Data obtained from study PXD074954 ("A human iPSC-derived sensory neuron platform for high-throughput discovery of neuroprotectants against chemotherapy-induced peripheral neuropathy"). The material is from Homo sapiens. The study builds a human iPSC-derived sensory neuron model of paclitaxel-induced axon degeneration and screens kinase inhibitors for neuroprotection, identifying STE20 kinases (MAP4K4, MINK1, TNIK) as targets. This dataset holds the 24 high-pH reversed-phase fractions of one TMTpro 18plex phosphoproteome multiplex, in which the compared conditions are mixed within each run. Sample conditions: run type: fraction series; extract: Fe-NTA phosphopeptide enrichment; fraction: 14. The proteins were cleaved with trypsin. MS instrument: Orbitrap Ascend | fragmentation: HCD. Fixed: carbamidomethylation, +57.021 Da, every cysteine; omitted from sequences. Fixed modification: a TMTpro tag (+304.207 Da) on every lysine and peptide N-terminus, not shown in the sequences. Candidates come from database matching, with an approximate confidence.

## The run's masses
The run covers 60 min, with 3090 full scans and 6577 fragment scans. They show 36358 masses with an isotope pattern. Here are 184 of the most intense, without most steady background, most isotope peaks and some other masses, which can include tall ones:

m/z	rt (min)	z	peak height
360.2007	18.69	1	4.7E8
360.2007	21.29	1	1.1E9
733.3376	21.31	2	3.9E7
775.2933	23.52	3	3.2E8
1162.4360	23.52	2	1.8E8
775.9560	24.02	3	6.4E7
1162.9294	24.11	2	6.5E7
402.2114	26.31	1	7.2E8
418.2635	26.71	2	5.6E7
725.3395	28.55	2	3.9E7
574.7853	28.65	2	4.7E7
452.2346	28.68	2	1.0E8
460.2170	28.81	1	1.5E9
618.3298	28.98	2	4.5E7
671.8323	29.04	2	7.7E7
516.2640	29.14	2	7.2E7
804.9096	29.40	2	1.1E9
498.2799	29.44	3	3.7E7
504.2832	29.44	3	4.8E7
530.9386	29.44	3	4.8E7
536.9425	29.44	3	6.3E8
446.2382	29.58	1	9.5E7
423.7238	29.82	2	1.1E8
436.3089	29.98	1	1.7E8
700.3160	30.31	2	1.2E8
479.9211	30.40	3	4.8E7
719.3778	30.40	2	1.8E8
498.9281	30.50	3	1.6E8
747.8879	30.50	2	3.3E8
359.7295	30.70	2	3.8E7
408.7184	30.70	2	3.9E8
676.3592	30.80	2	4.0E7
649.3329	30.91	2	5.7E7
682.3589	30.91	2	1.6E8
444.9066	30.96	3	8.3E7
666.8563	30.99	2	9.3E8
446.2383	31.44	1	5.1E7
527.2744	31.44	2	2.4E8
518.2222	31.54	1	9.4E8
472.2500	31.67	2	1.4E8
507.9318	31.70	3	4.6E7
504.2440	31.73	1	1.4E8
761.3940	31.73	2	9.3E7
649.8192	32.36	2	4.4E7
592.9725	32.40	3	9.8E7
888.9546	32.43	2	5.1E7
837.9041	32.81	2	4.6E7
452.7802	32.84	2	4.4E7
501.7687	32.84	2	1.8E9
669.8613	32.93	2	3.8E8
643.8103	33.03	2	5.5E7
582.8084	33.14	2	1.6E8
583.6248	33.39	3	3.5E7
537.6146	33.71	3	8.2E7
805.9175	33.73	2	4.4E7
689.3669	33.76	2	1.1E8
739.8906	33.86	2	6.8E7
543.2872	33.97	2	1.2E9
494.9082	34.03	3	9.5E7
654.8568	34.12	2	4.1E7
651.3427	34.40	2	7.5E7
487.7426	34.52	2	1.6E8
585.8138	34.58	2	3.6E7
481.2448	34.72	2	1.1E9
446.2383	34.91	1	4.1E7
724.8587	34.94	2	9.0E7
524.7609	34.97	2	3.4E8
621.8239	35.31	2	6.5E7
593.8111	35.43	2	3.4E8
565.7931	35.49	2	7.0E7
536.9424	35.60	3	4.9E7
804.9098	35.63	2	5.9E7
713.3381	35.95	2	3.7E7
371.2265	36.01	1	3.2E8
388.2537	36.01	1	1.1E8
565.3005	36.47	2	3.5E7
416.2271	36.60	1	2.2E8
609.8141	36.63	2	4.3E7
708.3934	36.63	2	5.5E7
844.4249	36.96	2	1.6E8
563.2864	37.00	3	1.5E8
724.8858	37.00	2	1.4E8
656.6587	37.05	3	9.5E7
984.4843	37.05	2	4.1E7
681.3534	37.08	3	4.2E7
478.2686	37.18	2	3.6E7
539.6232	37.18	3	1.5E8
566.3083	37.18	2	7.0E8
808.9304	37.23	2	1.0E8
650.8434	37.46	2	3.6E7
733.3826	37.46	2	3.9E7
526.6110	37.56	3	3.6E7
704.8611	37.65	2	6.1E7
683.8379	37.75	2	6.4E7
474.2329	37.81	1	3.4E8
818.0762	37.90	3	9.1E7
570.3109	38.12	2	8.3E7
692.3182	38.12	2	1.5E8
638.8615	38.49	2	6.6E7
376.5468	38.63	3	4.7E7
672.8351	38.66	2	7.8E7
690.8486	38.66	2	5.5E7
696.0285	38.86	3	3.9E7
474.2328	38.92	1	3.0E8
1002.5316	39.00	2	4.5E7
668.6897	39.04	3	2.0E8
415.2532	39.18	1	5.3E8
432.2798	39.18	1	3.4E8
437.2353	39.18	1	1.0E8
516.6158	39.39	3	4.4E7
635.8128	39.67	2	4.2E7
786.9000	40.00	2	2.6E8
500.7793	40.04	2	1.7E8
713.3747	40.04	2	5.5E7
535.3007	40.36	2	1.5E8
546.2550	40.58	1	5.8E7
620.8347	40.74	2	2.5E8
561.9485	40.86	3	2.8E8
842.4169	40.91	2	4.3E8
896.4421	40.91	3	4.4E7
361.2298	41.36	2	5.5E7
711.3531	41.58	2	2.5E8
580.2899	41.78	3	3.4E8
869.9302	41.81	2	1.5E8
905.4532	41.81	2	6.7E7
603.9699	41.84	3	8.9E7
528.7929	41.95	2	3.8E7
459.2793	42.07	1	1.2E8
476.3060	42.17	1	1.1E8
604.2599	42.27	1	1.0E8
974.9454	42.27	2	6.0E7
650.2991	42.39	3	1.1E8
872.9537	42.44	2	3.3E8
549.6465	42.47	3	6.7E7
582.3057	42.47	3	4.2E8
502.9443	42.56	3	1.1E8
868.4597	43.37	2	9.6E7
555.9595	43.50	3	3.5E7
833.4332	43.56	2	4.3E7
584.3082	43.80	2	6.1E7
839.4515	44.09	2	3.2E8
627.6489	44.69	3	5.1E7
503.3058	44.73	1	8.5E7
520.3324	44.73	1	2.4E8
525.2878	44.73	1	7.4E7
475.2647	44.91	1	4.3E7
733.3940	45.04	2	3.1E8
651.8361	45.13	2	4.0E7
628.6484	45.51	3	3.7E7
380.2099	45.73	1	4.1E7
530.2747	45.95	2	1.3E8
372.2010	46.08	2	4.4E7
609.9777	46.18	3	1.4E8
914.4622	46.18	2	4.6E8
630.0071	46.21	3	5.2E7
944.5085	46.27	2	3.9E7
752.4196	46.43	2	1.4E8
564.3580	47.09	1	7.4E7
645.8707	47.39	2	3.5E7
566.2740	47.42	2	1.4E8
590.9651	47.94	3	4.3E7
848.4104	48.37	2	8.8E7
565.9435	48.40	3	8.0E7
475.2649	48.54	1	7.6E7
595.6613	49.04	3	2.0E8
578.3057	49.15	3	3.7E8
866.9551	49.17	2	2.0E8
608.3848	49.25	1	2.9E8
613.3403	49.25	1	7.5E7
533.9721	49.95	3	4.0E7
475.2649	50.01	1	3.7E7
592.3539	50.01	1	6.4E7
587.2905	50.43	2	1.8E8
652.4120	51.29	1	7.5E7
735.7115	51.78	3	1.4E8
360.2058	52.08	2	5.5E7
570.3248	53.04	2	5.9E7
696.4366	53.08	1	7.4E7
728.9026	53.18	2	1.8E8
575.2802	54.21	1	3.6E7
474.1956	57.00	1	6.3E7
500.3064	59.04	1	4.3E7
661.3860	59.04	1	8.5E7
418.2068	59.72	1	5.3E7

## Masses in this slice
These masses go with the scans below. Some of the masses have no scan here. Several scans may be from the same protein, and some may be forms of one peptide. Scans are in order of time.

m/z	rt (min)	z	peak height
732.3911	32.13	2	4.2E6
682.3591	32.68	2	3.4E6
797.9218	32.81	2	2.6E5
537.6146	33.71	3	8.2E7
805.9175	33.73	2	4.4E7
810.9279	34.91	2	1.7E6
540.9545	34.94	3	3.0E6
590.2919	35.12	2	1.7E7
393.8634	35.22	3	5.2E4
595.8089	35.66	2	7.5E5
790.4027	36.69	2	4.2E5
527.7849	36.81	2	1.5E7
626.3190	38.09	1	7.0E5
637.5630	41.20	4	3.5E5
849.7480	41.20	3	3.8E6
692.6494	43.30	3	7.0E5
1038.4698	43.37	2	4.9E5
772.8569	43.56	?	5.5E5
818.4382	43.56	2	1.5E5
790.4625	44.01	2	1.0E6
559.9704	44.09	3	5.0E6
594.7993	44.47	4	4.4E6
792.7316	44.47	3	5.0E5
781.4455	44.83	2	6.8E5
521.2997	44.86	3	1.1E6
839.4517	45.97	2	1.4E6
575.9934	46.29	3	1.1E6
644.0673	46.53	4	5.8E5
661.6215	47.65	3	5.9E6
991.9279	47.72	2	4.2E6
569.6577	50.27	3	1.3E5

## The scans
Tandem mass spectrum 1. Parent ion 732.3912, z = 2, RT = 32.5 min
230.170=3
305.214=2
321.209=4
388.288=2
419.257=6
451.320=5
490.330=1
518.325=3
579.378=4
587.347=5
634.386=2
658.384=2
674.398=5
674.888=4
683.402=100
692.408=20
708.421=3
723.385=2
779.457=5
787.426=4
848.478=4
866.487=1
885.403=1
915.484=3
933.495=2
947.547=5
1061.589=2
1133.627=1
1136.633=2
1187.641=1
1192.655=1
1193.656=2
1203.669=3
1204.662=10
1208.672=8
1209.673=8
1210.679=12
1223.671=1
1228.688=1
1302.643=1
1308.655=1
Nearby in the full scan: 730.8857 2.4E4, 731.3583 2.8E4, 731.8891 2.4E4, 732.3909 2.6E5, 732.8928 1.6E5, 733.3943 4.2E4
Proposed sequence: NVS[Phospho]AEQK
Confidence in the match: 99%
Source protein: MAP/microtubule affinity-regulating kinase 3 (MARK3, P27448)
Annotation: 305.21 [tag ion], 419.26 [b1], 451.32 [y1], 490.33 [a2], 518.33 [b2], 579.38 [y2], 587.35 [b3-H3PO4], 658.38 [b4-H3PO4], 683.40 [precursor-H3PO4^2], 708.42 [y3], 723.39 [precursor-H2O^2], 779.46 [y4], 787.43 [b5-H3PO4], 848.48 [y5-H3PO4], 885.40 [b5], 915.48 [b6-H3PO4], 947.55 [y6-H3PO4]

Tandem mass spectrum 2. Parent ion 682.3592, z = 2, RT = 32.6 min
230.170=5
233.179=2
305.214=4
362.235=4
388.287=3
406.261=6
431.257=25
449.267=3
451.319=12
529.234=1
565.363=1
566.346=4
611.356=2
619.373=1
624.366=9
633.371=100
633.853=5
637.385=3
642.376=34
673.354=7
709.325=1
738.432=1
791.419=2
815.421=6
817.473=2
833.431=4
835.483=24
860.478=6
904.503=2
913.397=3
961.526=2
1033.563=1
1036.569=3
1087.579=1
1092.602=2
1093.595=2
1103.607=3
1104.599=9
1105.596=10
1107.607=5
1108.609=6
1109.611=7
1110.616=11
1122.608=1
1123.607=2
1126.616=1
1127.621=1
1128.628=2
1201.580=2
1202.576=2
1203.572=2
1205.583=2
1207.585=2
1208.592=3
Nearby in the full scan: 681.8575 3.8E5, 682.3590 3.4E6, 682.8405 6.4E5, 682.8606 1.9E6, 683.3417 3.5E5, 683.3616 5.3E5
Proposed sequence: GS[Phospho]PTADK
Confidence in the match: 99%
Source protein: Isoform 2 of Zinc finger protein DPF3 (DPF3, Q92784-2) (or a close relative)
Annotation: 305.21 [tag ion], 362.24 [b1], 431.26 [b2-H3PO4], 451.32 [y1], 529.23 [b2], 566.35 [y2], 619.37 [y3-H2O], 633.37 [precursor-H3PO4^2], 637.39 [y3], 673.35 [precursor-H2O^2], 709.33 [b4-H2O], 738.43 [y4], 815.42 [b6-H3PO4], 817.47 [y5-H2O], 835.48 [y5], 904.50 [y6-H3PO4], 913.40 [b6]

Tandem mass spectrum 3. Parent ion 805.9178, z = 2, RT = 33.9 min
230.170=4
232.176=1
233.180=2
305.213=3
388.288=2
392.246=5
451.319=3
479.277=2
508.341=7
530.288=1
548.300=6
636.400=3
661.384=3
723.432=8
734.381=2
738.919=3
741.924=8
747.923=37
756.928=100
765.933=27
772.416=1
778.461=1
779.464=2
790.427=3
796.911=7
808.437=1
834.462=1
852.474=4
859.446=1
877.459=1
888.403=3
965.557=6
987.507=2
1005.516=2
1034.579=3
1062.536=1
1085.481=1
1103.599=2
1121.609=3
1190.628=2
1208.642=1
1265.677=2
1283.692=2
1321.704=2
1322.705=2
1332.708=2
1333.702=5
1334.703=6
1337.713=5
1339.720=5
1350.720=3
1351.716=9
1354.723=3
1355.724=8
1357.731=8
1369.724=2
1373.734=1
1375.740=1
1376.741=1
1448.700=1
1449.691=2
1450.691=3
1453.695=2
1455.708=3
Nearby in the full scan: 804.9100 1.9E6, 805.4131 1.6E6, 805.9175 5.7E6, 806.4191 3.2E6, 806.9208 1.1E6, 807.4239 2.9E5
Proposed sequence: SSS[Phospho]LESQGK
Confidence in the match: 98%
Source protein: FERM domain-containing protein 4A (FRMD4A, Q9P2Q2)
Annotation: 305.21 [tag ion], 392.25 [b1], 451.32 [y1], 479.28 [b2], 508.34 [y2], 548.30 [b3-H3PO4], 636.40 [y3], 661.38 [b4-H3PO4], 723.43 [y4], 756.93 [precursor-H3PO4^2], 790.43 [b5-H3PO4], 796.91 [precursor-H2O^2], 834.46 [y5-H2O], 852.47 [y5], 877.46 [b6-H3PO4], 888.40 [b5], 965.56 [y6], 1005.52 [b7-H3PO4], 1034.58 [y7-H3PO4], 1062.54 [b8-H3PO4], 1085.48 [b7-H2O], 1121.61 [y8-H3PO4]

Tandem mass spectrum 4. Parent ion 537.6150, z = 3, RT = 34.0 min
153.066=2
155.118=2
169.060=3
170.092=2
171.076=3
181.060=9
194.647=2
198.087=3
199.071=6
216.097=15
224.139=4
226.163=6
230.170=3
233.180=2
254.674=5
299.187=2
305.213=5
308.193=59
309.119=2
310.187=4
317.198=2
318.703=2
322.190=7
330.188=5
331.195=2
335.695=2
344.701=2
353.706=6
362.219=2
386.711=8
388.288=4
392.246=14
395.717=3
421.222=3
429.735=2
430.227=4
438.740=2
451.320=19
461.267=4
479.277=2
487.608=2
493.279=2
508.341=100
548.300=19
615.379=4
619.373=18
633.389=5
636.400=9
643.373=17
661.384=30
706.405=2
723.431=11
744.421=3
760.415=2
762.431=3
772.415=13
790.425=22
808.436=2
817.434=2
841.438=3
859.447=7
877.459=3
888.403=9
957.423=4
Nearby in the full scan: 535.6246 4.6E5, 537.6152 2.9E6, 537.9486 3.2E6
Same neutral mass as scan 3, in a different charge state and at about the same time. The peaks in common include scan 3's b1, b2, b5, y1, y2, y3 and y4.
Proposed sequence: SSS[Phospho]LESQGK
Confidence in the match: 95%
Source protein: FERM domain-containing protein 4A (FRMD4A, Q9P2Q2)
Annotation: 198.09 [internal SQ-H2O], 216.10 [internal SQ], 226.16 [y1^2], 254.67 [y2^2], 305.21 [tag ion], 310.19 [y3-NH3^2], 318.70 [y3^2], 353.71 [y4-NH3^2], 362.22 [y4^2], 392.25 [b1], 451.32 [y1], 461.27 [b2-H2O], 479.28 [b2], 508.34 [y2], 548.30 [b3-H3PO4], 619.37 [y3-NH3], 636.40 [y3], 661.38 [b4-H3PO4], 706.41 [y4-NH3], 723.43 [y4], 790.43 [b5-H3PO4], 877.46 [b6-H3PO4], 888.40 [b5], 957.42 [b6-H2O]

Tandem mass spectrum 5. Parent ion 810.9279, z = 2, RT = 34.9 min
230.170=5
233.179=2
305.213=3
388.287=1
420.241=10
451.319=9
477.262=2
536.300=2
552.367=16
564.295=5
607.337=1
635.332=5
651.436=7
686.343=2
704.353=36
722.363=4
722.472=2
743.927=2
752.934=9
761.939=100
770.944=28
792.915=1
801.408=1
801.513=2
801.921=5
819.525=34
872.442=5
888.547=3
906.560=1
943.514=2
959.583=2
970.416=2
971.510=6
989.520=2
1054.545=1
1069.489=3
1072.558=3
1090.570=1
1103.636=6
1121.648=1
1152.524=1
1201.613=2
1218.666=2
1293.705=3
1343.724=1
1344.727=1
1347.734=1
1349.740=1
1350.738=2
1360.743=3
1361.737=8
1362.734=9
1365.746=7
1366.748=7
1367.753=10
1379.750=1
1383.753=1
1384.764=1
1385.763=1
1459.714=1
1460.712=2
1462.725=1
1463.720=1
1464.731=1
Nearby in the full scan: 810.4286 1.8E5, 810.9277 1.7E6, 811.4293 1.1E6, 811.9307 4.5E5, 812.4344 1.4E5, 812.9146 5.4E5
Proposed sequence: DGSAS[Phospho]PAVTK
Confidence in the match: 99%
Source protein: Intermembrane lipid transfer protein VPS13A (VPS13A, Q96RL7)
Annotation: 305.21 [tag ion], 420.24 [b1], 451.32 [y1], 477.26 [b2], 536.30 [a3], 552.37 [y2], 564.30 [b3], 607.34 [a4], 635.33 [b4], 651.44 [y3], 704.35 [b5-H3PO4], 722.47 [y4], 761.94 [precursor-H3PO4^2], 801.41 [b6-H3PO4], 801.51 [y5-H2O], 801.92 [precursor-H2O^2], 819.53 [y5], 872.44 [b7-H3PO4], 888.55 [y6-H3PO4], 959.58 [y7-H3PO4], 970.42 [b7], 971.51 [b8-H3PO4], 1069.49 [b8], 1072.56 [b9-H3PO4], 1103.64 [y9-H3PO4], 1152.52 [b9-H2O], 1201.61 [y9]

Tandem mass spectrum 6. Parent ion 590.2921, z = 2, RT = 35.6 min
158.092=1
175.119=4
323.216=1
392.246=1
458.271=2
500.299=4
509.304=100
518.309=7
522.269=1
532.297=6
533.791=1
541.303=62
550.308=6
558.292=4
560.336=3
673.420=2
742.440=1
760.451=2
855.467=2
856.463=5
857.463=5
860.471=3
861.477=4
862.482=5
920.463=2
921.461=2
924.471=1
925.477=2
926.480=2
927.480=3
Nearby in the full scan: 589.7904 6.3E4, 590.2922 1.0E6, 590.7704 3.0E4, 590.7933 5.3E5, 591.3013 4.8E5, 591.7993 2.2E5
Proposed sequence: SVS[Phospho]LSM[Oxidation]R
Confidence in the match: 95%
Source protein: BCL2/adenovirus E1B 19 kDa protein-interacting protein 3-like (BNIP3L, O60238)
Annotation: 158.09 [y1-NH3], 175.12 [y1], 392.25 [b1], 458.27 [y4-CH4SO], 522.27 [y4], 541.30 [precursor-H3PO4^2], 558.29 [precursor-CH4SO^2], 560.34 [b3-H3PO4], 673.42 [b4-H3PO4], 760.45 [b5-H3PO4]

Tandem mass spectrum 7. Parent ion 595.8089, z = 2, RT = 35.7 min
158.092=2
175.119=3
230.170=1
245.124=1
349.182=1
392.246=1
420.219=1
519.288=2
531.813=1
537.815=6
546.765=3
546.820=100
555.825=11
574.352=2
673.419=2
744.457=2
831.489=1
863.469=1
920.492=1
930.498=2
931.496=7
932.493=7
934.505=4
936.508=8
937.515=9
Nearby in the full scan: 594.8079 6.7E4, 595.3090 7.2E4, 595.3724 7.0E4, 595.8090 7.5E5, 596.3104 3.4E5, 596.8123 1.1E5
Proposed sequence: SLS[Phospho]VASSR
Confidence in the match: 95%
Alternative assignments: S[Phospho]LSVASSR [5%]
These differ only in where the modification sits.
Source protein: Probable G-protein coupled receptor 179 (GPR179, Q6PRD1)
Annotation (best match): 158.09 [y1-NH3], 175.12 [y1], 245.12 [y2-NH3], 349.18 [y3], 392.25 [b1], 420.22 [y4], 519.29 [y5], 546.82 [precursor-H3PO4^2], 574.35 [b3-H3PO4], 673.42 [b4-H3PO4], 744.46 [b5-H3PO4], 831.49 [b6-H3PO4]

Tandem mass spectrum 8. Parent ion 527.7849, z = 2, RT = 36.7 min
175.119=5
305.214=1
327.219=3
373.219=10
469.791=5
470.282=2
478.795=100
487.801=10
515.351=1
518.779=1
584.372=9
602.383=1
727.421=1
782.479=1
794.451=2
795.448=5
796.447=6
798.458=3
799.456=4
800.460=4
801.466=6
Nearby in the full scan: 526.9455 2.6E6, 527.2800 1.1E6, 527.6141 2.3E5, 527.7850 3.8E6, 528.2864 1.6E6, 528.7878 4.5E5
Proposed sequence: no confident match

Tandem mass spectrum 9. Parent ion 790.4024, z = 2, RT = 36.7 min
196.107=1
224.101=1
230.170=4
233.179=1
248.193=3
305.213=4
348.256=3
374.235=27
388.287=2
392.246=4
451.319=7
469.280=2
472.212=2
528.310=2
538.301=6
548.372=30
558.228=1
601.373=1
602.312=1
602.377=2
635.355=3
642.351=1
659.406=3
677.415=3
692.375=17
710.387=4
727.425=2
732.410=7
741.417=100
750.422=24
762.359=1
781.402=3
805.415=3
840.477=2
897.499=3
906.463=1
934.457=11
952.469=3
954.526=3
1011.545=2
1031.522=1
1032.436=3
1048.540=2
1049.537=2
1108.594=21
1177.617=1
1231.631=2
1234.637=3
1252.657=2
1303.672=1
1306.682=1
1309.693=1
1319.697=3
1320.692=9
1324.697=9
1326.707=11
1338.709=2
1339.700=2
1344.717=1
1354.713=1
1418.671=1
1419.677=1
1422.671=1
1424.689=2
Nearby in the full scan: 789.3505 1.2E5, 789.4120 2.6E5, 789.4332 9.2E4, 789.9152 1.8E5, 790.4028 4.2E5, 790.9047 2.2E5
Proposed sequence: S[Phospho]PGGGYEPK
Confidence in the match: 99%
Source protein: Iroquois-class homeodomain protein IRX-2 (IRX2, Q9BZI1)
Annotation: 305.21 [tag ion], 451.32 [y1], 472.21 [b1], 528.31 [b3-H3PO4], 548.37 [y2], 642.35 [b5-H3PO4], 659.41 [y3-H2O], 677.42 [y3], 741.42 [precursor-H3PO4^2], 781.40 [precursor-H2O^2], 805.42 [b6-H3PO4], 840.48 [y4], 897.50 [y5], 934.46 [b7-H3PO4], 954.53 [y6], 1011.55 [y7], 1032.44 [b7], 1108.59 [y8]

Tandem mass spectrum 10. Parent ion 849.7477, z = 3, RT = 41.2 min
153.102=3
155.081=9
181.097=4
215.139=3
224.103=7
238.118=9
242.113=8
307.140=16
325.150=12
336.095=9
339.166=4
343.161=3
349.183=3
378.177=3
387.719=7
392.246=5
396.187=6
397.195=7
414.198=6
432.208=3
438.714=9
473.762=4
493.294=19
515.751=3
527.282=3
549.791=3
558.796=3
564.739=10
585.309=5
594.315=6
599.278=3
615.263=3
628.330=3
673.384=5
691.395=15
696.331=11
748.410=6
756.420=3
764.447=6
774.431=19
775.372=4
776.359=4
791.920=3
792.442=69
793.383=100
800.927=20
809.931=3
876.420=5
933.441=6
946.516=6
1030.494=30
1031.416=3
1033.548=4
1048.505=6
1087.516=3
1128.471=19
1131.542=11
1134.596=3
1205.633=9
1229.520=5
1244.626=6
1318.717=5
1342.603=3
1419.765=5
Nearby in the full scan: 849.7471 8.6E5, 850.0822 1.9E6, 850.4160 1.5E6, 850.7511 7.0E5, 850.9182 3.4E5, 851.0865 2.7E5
Proposed sequence: STPTTPGSTAITPGT[Phospho]PPSYSSR
Confidence in the match: 99%
Source protein: Microtubule-associated protein 2 (MAP2, P11137)
Annotation: 155.08 [internal PG], 215.14 [internal IT], 224.10 [internal PGS-H2O], 242.11 [internal PGS], 336.10 [internal PGT[Phospho]], 343.16 [internal TPGS], 349.18 [y3], 392.25 [b1], 397.20 [y7^2], 414.20 [internal PGSTA], 438.71 [y8-H3PO4^2], 493.29 [b2], 515.75 [y10-H3PO4^2], 527.28 [internal PGSTAI], 564.74 [y10^2], 599.28 [y5], 615.26 [y11^2], 673.38 [b4-H2O], 691.40 [b4], 696.33 [y6], 764.45 [a5], 774.43 [b5-H2O], 775.37 [y7-H2O], 776.36 [y7-NH3], 792.44 [b5], 793.38 [y7], 876.42 [y8-H3PO4], 933.44 [y9-H3PO4], 946.52 [b7], 1030.49 [y10-H3PO4], 1031.42 [y9], 1033.55 [b8], 1128.47 [y10], 1131.54 [y11-H3PO4], 1134.60 [b9], 1205.63 [b10], 1229.52 [y11], 1244.63 [y12-H3PO4], 1318.72 [b11], 1342.60 [y12], 1419.77 [b12]

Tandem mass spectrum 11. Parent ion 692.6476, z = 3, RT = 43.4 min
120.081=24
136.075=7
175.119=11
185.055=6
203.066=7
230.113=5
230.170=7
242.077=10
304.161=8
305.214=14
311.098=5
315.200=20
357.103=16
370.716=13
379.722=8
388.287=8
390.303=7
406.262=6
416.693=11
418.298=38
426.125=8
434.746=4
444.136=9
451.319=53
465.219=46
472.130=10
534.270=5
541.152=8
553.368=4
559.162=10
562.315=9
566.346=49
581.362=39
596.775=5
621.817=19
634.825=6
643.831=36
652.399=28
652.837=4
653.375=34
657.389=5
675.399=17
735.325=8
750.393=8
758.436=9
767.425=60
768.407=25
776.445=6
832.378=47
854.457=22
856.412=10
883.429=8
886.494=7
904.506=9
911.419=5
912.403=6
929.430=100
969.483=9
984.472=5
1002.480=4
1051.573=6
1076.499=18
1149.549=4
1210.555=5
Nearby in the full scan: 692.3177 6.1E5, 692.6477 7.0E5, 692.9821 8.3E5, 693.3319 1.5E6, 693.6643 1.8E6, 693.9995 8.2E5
Proposed sequence: LYADSDS[Phospho]GDDSDK
Confidence in the match: 99%
Source protein: Kinesin-like protein KIF1C (KIF1C, O43896)
Annotation: 136.08 [immonium Y], 305.21 [tag ion], 390.30 [a1], 418.30 [b1], 451.32 [y1], 553.37 [a2], 566.35 [y2], 581.36 [b2], 652.40 [b3], 653.38 [y3], 750.39 [y4-H2O], 767.43 [b4], 768.41 [y4], 854.46 [b5], 883.43 [y5], 969.48 [b6], 1210.56 [b9-H3PO4]

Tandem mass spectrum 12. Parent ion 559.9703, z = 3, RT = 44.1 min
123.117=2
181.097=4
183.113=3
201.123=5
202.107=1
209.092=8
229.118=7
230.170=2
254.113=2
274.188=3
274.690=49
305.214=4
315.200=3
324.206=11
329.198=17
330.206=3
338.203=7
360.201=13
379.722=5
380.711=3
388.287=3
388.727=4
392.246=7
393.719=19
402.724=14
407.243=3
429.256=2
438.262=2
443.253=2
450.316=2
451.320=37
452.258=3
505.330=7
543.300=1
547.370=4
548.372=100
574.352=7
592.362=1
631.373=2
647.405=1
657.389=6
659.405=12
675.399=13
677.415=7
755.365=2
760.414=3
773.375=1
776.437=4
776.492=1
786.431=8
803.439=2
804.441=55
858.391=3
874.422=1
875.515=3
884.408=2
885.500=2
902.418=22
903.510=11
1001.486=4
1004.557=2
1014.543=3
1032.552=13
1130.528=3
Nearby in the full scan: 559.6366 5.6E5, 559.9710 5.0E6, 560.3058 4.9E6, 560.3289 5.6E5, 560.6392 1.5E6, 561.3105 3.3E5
Proposed sequence: SLST[Phospho]EVEPK
Confidence in the match: 60%
Alternative assignments: SLS[Phospho]TEVEPK [35%]
These differ only in where the modification sits.
Source protein: Testis-expressed protein 2 (TEX2, Q8IWB9)
Annotation (best match): 183.11 [internal LS-H2O], 201.12 [internal LS], 229.12 [internal EV], 274.69 [y2^2], 305.21 [tag ion], 330.21 [y3-H2O^2], 392.25 [b1], 451.32 [y1], 505.33 [b2], 548.37 [y2], 574.35 [b3-H2O], 592.36 [b3], 659.41 [y3-H2O], 675.40 [b4-H3PO4], 677.42 [y3], 755.37 [b4-H2O], 773.38 [b4], 804.44 [b5-H3PO4], 874.42 [a5], 884.41 [b5-H2O], 902.42 [b5], 903.51 [b6-H3PO4], 1001.49 [b6], 1032.55 [b7-H3PO4], 1130.53 [b7]

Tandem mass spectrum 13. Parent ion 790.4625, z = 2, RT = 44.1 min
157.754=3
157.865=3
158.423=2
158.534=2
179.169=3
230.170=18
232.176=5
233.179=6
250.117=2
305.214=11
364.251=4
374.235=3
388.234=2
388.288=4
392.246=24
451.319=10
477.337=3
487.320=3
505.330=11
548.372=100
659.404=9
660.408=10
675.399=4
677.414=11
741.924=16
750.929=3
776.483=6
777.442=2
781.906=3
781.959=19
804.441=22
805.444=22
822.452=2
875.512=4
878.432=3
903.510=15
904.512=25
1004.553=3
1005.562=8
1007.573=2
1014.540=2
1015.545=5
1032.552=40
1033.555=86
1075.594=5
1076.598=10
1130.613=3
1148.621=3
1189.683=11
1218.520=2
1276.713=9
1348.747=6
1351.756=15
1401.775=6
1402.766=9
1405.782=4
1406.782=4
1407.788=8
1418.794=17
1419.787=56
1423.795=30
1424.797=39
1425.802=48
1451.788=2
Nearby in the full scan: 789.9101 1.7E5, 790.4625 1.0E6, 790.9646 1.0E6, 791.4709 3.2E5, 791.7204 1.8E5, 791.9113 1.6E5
Proposed sequence: SLS[Dehydrated]TEVEPK
Confidence in the match: 60%
Alternative assignments: SLST[Dehydrated]EVEPK [25%]
These differ only in where the modification sits.
Source protein: Testis-expressed protein 2 (TEX2, Q8IWB9)
Annotation (best match): 305.21 [tag ion], 364.25 [a1], 392.25 [b1], 451.32 [y1], 477.34 [a2], 487.32 [b2-H2O], 505.33 [b2], 548.37 [y2], 659.40 [y3-H2O], 675.40 [b4], 677.41 [y3], 776.48 [y4], 804.44 [b5], 805.44 [b5+i], 875.51 [a6], 903.51 [b6], 1004.55 [a7], 1014.54 [b7-H2O], 1032.55 [b7], 1075.59 [y7]

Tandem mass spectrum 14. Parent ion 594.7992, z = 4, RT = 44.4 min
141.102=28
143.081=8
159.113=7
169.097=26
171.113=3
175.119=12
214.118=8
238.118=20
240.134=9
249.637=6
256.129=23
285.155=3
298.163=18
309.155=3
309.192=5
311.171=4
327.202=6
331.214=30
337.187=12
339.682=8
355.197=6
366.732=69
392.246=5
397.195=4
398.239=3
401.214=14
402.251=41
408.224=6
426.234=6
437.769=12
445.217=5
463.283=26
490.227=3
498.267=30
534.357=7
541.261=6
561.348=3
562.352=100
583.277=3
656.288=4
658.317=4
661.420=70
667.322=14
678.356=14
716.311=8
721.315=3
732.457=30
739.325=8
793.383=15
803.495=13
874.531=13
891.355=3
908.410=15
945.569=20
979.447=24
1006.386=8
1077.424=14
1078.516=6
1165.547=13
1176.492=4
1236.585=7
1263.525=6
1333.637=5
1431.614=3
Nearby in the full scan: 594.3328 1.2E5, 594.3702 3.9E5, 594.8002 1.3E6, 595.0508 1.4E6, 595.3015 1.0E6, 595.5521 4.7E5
Proposed sequence: SAVVAAAAPASVADDT[Phospho]PPPER
Confidence in the match: 99%
Source protein: CXXC-type zinc finger protein 5 (CXXC5, Q7LFL8)
Annotation: 141.10 [internal AP-CO], 143.08 [internal AA], 169.10 [internal AP], 171.11 [internal AV], 175.12 [y1], 214.12 [internal AAA], 238.12 [internal PAS-H2O], 240.13 [internal AAP], 249.64 [y4^2], 256.13 [internal PAS], 285.16 [internal AAAA], 298.16 [y5^2], 311.17 [internal AAAP], 339.68 [y6-H3PO4^2], 355.20 [internal PASV], 392.25 [b1], 397.20 [y7-H3PO4^2], 401.21 [y3], 426.23 [internal PASVA], 463.28 [b2], 490.23 [y9-H3PO4^2], 498.27 [y4], 534.36 [a3], 541.26 [internal PASVAD], 562.35 [b3], 583.28 [y11-H3PO4^2], 661.42 [b4], 667.32 [y13-H3PO4^2], 678.36 [y6-H3PO4], 716.31 [y13^2], 732.46 [b5], 793.38 [y7-H3PO4], 803.50 [b6], 874.53 [b7], 891.36 [y7], 908.41 [y8-H3PO4], 945.57 [b8], 979.45 [y9-H3PO4], 1006.39 [y8], 1077.42 [y9], 1078.52 [y10-H3PO4], 1165.55 [y11-H3PO4], 1176.49 [y10], 1236.59 [y12-H3PO4], 1263.53 [y11], 1333.64 [y13-H3PO4], 1431.61 [y13]

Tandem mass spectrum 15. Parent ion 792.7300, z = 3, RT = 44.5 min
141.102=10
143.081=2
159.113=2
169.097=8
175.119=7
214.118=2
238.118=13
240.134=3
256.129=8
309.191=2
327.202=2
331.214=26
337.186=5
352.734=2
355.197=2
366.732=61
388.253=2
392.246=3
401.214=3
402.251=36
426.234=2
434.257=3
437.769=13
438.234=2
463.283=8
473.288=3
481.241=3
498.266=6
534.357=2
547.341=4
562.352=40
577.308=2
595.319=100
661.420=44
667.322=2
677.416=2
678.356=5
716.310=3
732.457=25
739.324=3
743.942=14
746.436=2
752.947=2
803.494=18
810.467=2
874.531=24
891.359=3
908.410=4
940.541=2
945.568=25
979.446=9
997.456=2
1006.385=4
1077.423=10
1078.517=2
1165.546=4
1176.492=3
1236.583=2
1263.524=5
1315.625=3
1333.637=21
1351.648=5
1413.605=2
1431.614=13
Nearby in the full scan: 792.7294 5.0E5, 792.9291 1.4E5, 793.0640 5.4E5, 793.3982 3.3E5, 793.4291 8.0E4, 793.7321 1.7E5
Same neutral mass as scan 14, at another charge and at about the same time. The peaks in common include scan 14's y4, y7, y8, y9, y10, y11, y13 and y13^2.
Proposed sequence: SAVVAAAAPASVADDT[Phospho]PPPER
Confidence in the match: 99%
Source protein: CXXC-type zinc finger protein 5 (CXXC5, Q7LFL8)
Annotation: 141.10 [internal AP-CO], 143.08 [internal AA], 169.10 [internal AP], 175.12 [y1], 214.12 [internal AAA], 238.12 [internal PAS-H2O], 240.13 [internal AAP], 256.13 [internal PAS], 355.20 [internal PASV], 392.25 [b1], 401.21 [y3], 426.23 [internal PASVA], 463.28 [b2], 481.24 [y4-NH3], 498.27 [y4], 534.36 [a3], 562.35 [b3], 577.31 [y5-H2O], 595.32 [y5], 661.42 [b4], 667.32 [y13-H3PO4^2], 678.36 [y6-H3PO4], 716.31 [y13^2], 732.46 [b5], 803.49 [b6], 874.53 [b7], 891.36 [y7], 908.41 [y8-H3PO4], 945.57 [b8], 979.45 [y9-H3PO4], 1006.39 [y8], 1077.42 [y9], 1078.52 [y10-H3PO4], 1165.55 [y11-H3PO4], 1176.49 [y10], 1236.58 [y12-H3PO4], 1263.52 [y11], 1333.64 [y13-H3PO4], 1413.61 [y13-H2O], 1431.61 [y13]

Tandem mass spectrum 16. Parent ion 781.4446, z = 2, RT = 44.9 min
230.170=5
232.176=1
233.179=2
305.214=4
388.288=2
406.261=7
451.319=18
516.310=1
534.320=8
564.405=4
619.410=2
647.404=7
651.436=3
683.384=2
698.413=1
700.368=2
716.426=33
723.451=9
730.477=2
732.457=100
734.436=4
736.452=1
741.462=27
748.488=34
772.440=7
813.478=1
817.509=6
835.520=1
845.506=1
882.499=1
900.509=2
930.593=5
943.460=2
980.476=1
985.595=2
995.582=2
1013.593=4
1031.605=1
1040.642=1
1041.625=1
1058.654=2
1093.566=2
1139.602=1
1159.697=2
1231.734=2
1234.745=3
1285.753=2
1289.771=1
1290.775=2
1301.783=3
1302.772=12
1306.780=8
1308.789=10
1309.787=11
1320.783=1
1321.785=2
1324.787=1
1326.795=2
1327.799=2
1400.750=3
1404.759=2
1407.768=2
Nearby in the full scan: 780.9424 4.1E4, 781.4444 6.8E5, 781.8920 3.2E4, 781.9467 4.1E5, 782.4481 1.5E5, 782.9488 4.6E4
Proposed sequence: TQLS[Phospho]PSIK
Confidence in the match: 99%
Source protein: Biorientation of chromosomes in cell division protein 1-like 1 (BOD1L1, Q8NFC6)
Annotation: 305.21 [tag ion], 406.26 [b1], 451.32 [y1], 516.31 [b2-H2O], 534.32 [b2], 564.41 [y2], 619.41 [a3], 647.40 [b3], 651.44 [y3], 716.43 [b4-H3PO4], 730.48 [y4-H2O], 732.46 [precursor-H3PO4^2], 748.49 [y4], 772.44 [precursor-H2O^2], 813.48 [b5-H3PO4], 817.51 [y5-H3PO4], 900.51 [b6-H3PO4], 930.59 [y6-H3PO4], 980.48 [b6-H2O], 1013.59 [b7-H3PO4], 1058.65 [y7-H3PO4], 1093.57 [b7-H2O], 1139.60 [y7-NH3]

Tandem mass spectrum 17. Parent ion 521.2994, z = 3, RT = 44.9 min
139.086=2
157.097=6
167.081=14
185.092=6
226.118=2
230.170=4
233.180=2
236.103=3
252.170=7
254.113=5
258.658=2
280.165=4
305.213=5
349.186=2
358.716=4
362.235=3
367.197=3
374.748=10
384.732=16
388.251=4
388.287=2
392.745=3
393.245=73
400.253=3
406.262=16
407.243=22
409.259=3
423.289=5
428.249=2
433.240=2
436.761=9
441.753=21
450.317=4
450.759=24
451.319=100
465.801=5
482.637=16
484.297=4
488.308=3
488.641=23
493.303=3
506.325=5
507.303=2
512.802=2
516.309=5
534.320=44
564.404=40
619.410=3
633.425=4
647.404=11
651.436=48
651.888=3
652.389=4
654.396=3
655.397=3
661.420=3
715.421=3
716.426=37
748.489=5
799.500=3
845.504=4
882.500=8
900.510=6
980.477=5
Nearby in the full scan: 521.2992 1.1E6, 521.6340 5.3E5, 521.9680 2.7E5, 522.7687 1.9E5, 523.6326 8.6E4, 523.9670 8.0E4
Same neutral mass as scan 16, in a different charge state and at about the same time. Recurring here: scan 16's b1, b2, b3, y1, y2, y3 and y4.
Proposed sequence: TQLS[Phospho]PSIK
Confidence in the match: 99%
Source protein: Biorientation of chromosomes in cell division protein 1-like 1 (BOD1L1, Q8NFC6)
Annotation: 157.10 [internal PS-CO], 167.08 [internal PS-H2O], 185.09 [internal PS], 305.21 [tag ion], 374.75 [y4^2], 406.26 [b1], 409.26 [y5-H3PO4^2], 451.32 [y1], 465.80 [y6-H3PO4^2], 488.64 [precursor-H3PO4^3], 506.33 [a2], 516.31 [b2-H2O], 534.32 [b2], 564.40 [y2], 619.41 [a3], 633.43 [y3-H2O], 647.40 [b3], 651.44 [y3], 716.43 [b4-H3PO4], 748.49 [y4], 900.51 [b6-H3PO4], 980.48 [b6-H2O]

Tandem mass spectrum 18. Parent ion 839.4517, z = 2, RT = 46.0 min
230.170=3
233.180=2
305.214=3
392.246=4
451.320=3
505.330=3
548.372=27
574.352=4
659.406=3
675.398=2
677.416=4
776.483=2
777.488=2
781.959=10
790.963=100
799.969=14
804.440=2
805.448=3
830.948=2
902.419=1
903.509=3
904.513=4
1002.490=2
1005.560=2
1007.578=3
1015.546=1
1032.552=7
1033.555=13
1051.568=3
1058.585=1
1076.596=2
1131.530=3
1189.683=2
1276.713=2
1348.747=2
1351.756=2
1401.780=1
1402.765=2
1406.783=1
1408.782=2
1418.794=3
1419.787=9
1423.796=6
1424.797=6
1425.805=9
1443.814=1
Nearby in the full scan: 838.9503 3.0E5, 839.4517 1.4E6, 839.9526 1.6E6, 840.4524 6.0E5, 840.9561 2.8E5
Proposed sequence: SLS[Phospho]TEVEPK
Confidence in the match: 90%
Alternative assignments: SLST[Phospho]EVEPK [5%]
These differ only in where the modification sits.
Source protein: Testis-expressed protein 2 (TEX2, Q8IWB9)
Annotation (best match): 305.21 [tag ion], 392.25 [b1], 451.32 [y1], 505.33 [b2], 548.37 [y2], 574.35 [b3-H3PO4], 659.41 [y3-H2O], 675.40 [b4-H3PO4], 677.42 [y3], 776.48 [y4], 804.44 [b5-H3PO4], 902.42 [b5], 903.51 [b6-H3PO4], 1032.55 [b7-H3PO4]

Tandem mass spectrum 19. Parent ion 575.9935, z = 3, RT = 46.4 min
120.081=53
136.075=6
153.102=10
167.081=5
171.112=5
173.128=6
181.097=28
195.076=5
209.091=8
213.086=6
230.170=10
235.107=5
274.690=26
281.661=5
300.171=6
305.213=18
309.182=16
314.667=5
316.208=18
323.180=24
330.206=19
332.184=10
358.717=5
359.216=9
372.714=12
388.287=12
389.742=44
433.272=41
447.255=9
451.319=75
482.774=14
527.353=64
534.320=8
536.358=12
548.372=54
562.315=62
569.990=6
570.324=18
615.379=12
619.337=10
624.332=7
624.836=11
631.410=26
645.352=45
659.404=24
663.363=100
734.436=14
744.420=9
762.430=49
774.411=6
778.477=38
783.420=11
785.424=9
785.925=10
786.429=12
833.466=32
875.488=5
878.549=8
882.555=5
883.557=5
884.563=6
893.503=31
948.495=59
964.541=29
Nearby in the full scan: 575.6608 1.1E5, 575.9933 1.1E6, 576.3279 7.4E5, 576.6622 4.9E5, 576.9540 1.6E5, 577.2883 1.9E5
Proposed sequence: QETVADFT[Dehydrated]PK
Confidence in the match: 90%
Source protein: Pre-mRNA-processing factor 40 homolog A (PRPF40A, O75400)
Annotation: 120.08 [immonium F], 153.10 [internal T[Dehydrated]P-CO], 171.11 [internal VA], 181.10 [internal T[Dehydrated]P], 274.69 [y2^2], 305.21 [tag ion], 316.21 [y3^2], 389.74 [y4^2], 433.27 [b1], 447.26 [y5^2], 451.32 [y1], 482.77 [y6^2], 534.32 [a2], 548.37 [y2], 562.32 [b2], 569.99 [precursor-H2O^3], 631.41 [y3], 645.35 [b3-H2O], 663.36 [b3], 734.44 [a4], 744.42 [b4-H2O], 762.43 [b4], 778.48 [y4], 833.47 [b5], 875.49 [y5-H2O], 893.50 [y5], 948.50 [b6], 964.54 [y6]

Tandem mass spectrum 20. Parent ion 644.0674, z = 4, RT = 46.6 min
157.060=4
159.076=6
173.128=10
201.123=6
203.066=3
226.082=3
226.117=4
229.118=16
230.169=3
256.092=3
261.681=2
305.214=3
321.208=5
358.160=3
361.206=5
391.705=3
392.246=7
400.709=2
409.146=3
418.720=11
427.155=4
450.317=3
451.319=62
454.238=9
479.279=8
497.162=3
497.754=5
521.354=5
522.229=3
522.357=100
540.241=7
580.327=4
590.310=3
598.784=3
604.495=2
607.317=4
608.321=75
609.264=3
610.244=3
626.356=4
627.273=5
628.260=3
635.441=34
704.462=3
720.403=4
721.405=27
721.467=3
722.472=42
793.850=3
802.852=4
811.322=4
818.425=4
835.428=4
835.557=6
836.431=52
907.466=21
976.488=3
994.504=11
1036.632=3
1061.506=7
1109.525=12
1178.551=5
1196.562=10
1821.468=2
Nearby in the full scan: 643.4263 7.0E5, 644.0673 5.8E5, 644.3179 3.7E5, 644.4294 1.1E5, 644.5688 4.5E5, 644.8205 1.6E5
Proposed sequence: SSELDASDSSS[Phospho]SSNLSLAK
Confidence in the match: 45%
Alternative assignments: SSELDASDSSSS[Phospho]SNLSLAK [30%]; SSELDASDSS[Phospho]SSSNLSLAK [20%]
These differ only in where the modification sits.
Source protein: MAP/microtubule affinity-regulating kinase 3 (MARK3, P27448)
Annotation (best match): 159.08 [internal AS], 173.13 [internal LS-CO], 201.12 [internal LS], 203.07 [internal SD], 229.12 [internal LD], 261.68 [y2^2], 305.21 [tag ion], 358.16 [internal ELD], 392.25 [b1], 451.32 [y1], 479.28 [b2], 522.36 [y2], 580.33 [a3], 590.31 [b3-H2O], 608.32 [b3], 635.44 [y3], 704.46 [y4-H2O], 721.41 [b4], 722.47 [y4], 818.43 [b5-H2O], 835.56 [y5], 836.43 [b5], 907.47 [b6], 976.49 [b7-H2O], 994.50 [b7], 1036.63 [y7], 1109.53 [b8], 1178.55 [b9-H2O], 1196.56 [b9]

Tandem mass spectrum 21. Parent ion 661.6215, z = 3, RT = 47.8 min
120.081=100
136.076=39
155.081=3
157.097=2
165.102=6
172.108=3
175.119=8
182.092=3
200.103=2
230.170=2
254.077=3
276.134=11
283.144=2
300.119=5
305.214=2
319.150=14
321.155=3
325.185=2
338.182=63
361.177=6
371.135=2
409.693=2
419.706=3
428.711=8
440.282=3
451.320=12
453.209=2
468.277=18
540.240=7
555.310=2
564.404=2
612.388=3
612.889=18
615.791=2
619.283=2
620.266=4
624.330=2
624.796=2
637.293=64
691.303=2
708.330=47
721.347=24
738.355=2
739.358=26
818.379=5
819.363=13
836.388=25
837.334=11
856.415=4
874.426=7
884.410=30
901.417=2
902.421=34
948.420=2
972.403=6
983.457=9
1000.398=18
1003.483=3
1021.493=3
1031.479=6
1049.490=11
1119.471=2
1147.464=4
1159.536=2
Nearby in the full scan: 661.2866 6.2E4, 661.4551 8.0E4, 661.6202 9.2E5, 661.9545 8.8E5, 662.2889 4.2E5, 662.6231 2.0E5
Proposed sequence: YSS[Phospho]DYFQAPSDYR
Confidence in the match: 95%
Source protein: Galectin-3-binding protein (LGALS3BP, Q08380)
Annotation: 120.08 [immonium F], 136.08 [immonium Y], 172.11 [internal QA-CO], 175.12 [y1], 200.10 [internal QA], 276.13 [internal FQ], 300.12 [internal PSD], 305.21 [tag ion], 319.15 [y5^2], 321.16 [y2-NH3], 338.18 [y2], 409.69 [y7-H2O^2], 440.28 [a1], 453.21 [y3], 468.28 [b1], 540.24 [y4], 555.31 [b2], 619.28 [y5-H2O], 620.27 [y5-NH3], 624.33 [b3-H3PO4], 637.29 [y5], 691.30 [y6-NH3], 708.33 [y6], 739.36 [b4-H3PO4], 818.38 [y7-H2O], 819.36 [y7-NH3], 836.39 [y7], 837.33 [b4], 902.42 [b5-H3PO4], 972.40 [a5], 983.46 [y8], 1000.40 [b5], 1049.49 [b6-H3PO4], 1119.47 [a6], 1147.46 [b6]

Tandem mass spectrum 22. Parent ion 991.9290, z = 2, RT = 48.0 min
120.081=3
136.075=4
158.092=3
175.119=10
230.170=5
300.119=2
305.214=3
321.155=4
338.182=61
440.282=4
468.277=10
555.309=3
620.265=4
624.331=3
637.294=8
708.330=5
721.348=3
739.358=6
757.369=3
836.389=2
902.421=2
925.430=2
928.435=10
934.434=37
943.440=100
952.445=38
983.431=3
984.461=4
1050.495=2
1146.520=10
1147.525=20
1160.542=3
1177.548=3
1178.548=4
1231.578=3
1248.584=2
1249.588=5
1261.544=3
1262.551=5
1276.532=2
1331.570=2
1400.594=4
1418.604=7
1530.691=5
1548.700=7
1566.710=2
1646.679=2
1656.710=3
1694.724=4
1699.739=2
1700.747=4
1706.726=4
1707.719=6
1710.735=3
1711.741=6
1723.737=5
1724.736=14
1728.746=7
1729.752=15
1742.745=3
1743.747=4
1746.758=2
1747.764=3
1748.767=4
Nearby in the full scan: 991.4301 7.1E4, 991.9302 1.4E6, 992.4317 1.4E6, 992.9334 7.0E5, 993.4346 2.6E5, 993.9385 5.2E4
The same neutral mass as scan 21, at another charge and at about the same time. The peaks in common include scan 21's b1, b2, y1, y2, y5, y6 and y7.
Proposed sequence: YSS[Phospho]DYFQAPSDYR
Confidence in the match: 98%
Source protein: Galectin-3-binding protein (LGALS3BP, Q08380)
Annotation: 120.08 [immonium F], 136.08 [immonium Y], 158.09 [y1-NH3], 175.12 [y1], 300.12 [internal PSD], 305.21 [tag ion], 321.16 [y2-NH3], 338.18 [y2], 440.28 [a1], 468.28 [b1], 555.31 [b2], 620.27 [y5-NH3], 624.33 [b3-H3PO4], 637.29 [y5], 708.33 [y6], 739.36 [b4-H3PO4], 836.39 [y7], 902.42 [b5-H3PO4], 1146.52 [y9], 1177.55 [b7-H3PO4], 1248.58 [b8-H3PO4], 1261.54 [y10]

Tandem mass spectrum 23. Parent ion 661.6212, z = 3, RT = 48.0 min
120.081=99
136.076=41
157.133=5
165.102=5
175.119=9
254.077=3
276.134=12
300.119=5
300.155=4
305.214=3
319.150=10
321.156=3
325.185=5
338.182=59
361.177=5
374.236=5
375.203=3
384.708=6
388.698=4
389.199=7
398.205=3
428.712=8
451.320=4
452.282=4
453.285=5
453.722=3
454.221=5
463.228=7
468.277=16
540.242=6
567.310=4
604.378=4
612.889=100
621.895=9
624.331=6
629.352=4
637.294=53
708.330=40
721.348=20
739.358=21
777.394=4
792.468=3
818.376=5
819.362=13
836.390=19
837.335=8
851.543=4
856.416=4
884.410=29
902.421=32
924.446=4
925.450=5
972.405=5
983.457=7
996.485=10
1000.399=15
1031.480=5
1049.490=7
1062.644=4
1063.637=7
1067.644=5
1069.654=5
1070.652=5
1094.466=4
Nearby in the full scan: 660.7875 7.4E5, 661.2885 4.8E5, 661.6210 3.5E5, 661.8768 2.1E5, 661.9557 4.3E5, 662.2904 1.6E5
Same precursor as scan 21 and at about the same time. The peaks in common include that scan's y1, y2, y4, y5, y5^2, y6, y7 and y8.
Proposed sequence: YSS[Phospho]DYFQAPSDYR
Confidence in the match: 50%
Alternative assignments: YS[Phospho]SDYFQAPSDYR [50%]
These differ only in where the modification sits.
Source protein: Galectin-3-binding protein (LGALS3BP, Q08380)
Annotation (best match): 120.08 [immonium F], 136.08 [immonium Y], 175.12 [y1], 276.13 [internal FQ], 300.12 [internal PSD], 305.21 [tag ion], 319.15 [y5^2], 321.16 [y2-NH3], 338.18 [y2], 468.28 [b1], 540.24 [y4], 624.33 [b3-H3PO4], 637.29 [y5], 708.33 [y6], 739.36 [b4-H3PO4], 818.38 [y7-H2O], 819.36 [y7-NH3], 836.39 [y7], 837.34 [b4], 902.42 [b5-H3PO4], 972.41 [a5], 983.46 [y8], 1000.40 [b5], 1049.49 [b6-H3PO4]

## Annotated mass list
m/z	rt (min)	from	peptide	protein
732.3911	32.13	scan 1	NVS[Phospho]AEQK	MARK3
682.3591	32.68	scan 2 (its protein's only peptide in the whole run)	GS[Phospho]PTADK	DPF3 (or a close relative) (rests on one peptide)
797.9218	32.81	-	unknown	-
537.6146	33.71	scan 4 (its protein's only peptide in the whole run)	SSS[Phospho]LESQGK	FRMD4A (rests on one peptide)
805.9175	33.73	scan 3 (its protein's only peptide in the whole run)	SSS[Phospho]LESQGK	FRMD4A (rests on one peptide)
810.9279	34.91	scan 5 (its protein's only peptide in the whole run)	DGSAS[Phospho]PAVTK	VPS13A (rests on one peptide)
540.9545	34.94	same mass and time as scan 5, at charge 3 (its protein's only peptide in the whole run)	DGSAS[Phospho]PAVTK	VPS13A (rests on one peptide)
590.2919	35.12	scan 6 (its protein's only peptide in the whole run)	SVS[Phospho]LSM[Oxidation]R	BNIP3L (rests on one peptide)
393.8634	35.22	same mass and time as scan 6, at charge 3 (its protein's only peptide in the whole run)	SVS[Phospho]LSM[Oxidation]R	BNIP3L (rests on one peptide)
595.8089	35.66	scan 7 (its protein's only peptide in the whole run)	SLS[Phospho]VASSR (site uncertain)	GPR179 (rests on one peptide)
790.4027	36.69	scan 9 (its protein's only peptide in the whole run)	S[Phospho]PGGGYEPK	IRX2 (rests on one peptide)
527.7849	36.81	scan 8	unknown	-
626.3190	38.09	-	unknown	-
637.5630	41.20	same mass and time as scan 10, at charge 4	STPTTPGSTAITPGT[Phospho]PPSYSSR	MAP2
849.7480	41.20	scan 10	STPTTPGSTAITPGT[Phospho]PPSYSSR	MAP2
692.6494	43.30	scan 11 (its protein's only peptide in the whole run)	LYADSDS[Phospho]GDDSDK	KIF1C (rests on one peptide)
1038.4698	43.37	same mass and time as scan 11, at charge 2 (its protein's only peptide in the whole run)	LYADSDS[Phospho]GDDSDK	KIF1C (rests on one peptide)
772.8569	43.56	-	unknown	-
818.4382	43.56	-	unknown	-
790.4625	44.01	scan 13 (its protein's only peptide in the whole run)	SLS[Dehydrated]TEVEPK (site uncertain)	TEX2 (rests on one peptide)
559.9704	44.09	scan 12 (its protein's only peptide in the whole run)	SLST[Phospho]EVEPK (site uncertain)	TEX2 (rests on one peptide)
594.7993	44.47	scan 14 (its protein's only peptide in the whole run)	SAVVAAAAPASVADDT[Phospho]PPPER	CXXC5 (rests on one peptide)
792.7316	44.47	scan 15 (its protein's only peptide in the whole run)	SAVVAAAAPASVADDT[Phospho]PPPER	CXXC5 (rests on one peptide)
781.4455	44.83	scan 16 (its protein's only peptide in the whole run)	TQLS[Phospho]PSIK	BOD1L1 (rests on one peptide)
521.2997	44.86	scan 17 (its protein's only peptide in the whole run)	TQLS[Phospho]PSIK	BOD1L1 (rests on one peptide)
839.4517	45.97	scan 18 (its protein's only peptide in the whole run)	SLS[Phospho]TEVEPK (site uncertain)	TEX2 (rests on one peptide)
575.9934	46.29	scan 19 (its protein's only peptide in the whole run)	QETVADFT[Dehydrated]PK	PRPF40A (rests on one peptide)
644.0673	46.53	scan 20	SSELDASDSSS[Phospho]SSNLSLAK (site uncertain)	MARK3
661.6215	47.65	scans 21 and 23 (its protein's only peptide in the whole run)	YSS[Phospho]DYFQAPSDYR	LGALS3BP (rests on one peptide)
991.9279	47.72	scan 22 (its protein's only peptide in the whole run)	YSS[Phospho]DYFQAPSDYR	LGALS3BP (rests on one peptide)
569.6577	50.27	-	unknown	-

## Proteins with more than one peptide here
- Scans 1 and 20: 2 peptides of MAP/microtubule affinity-regulating kinase 3 (MARK3, P27448). These scans cover residues 368-386 and 641-647 of its 753 residues.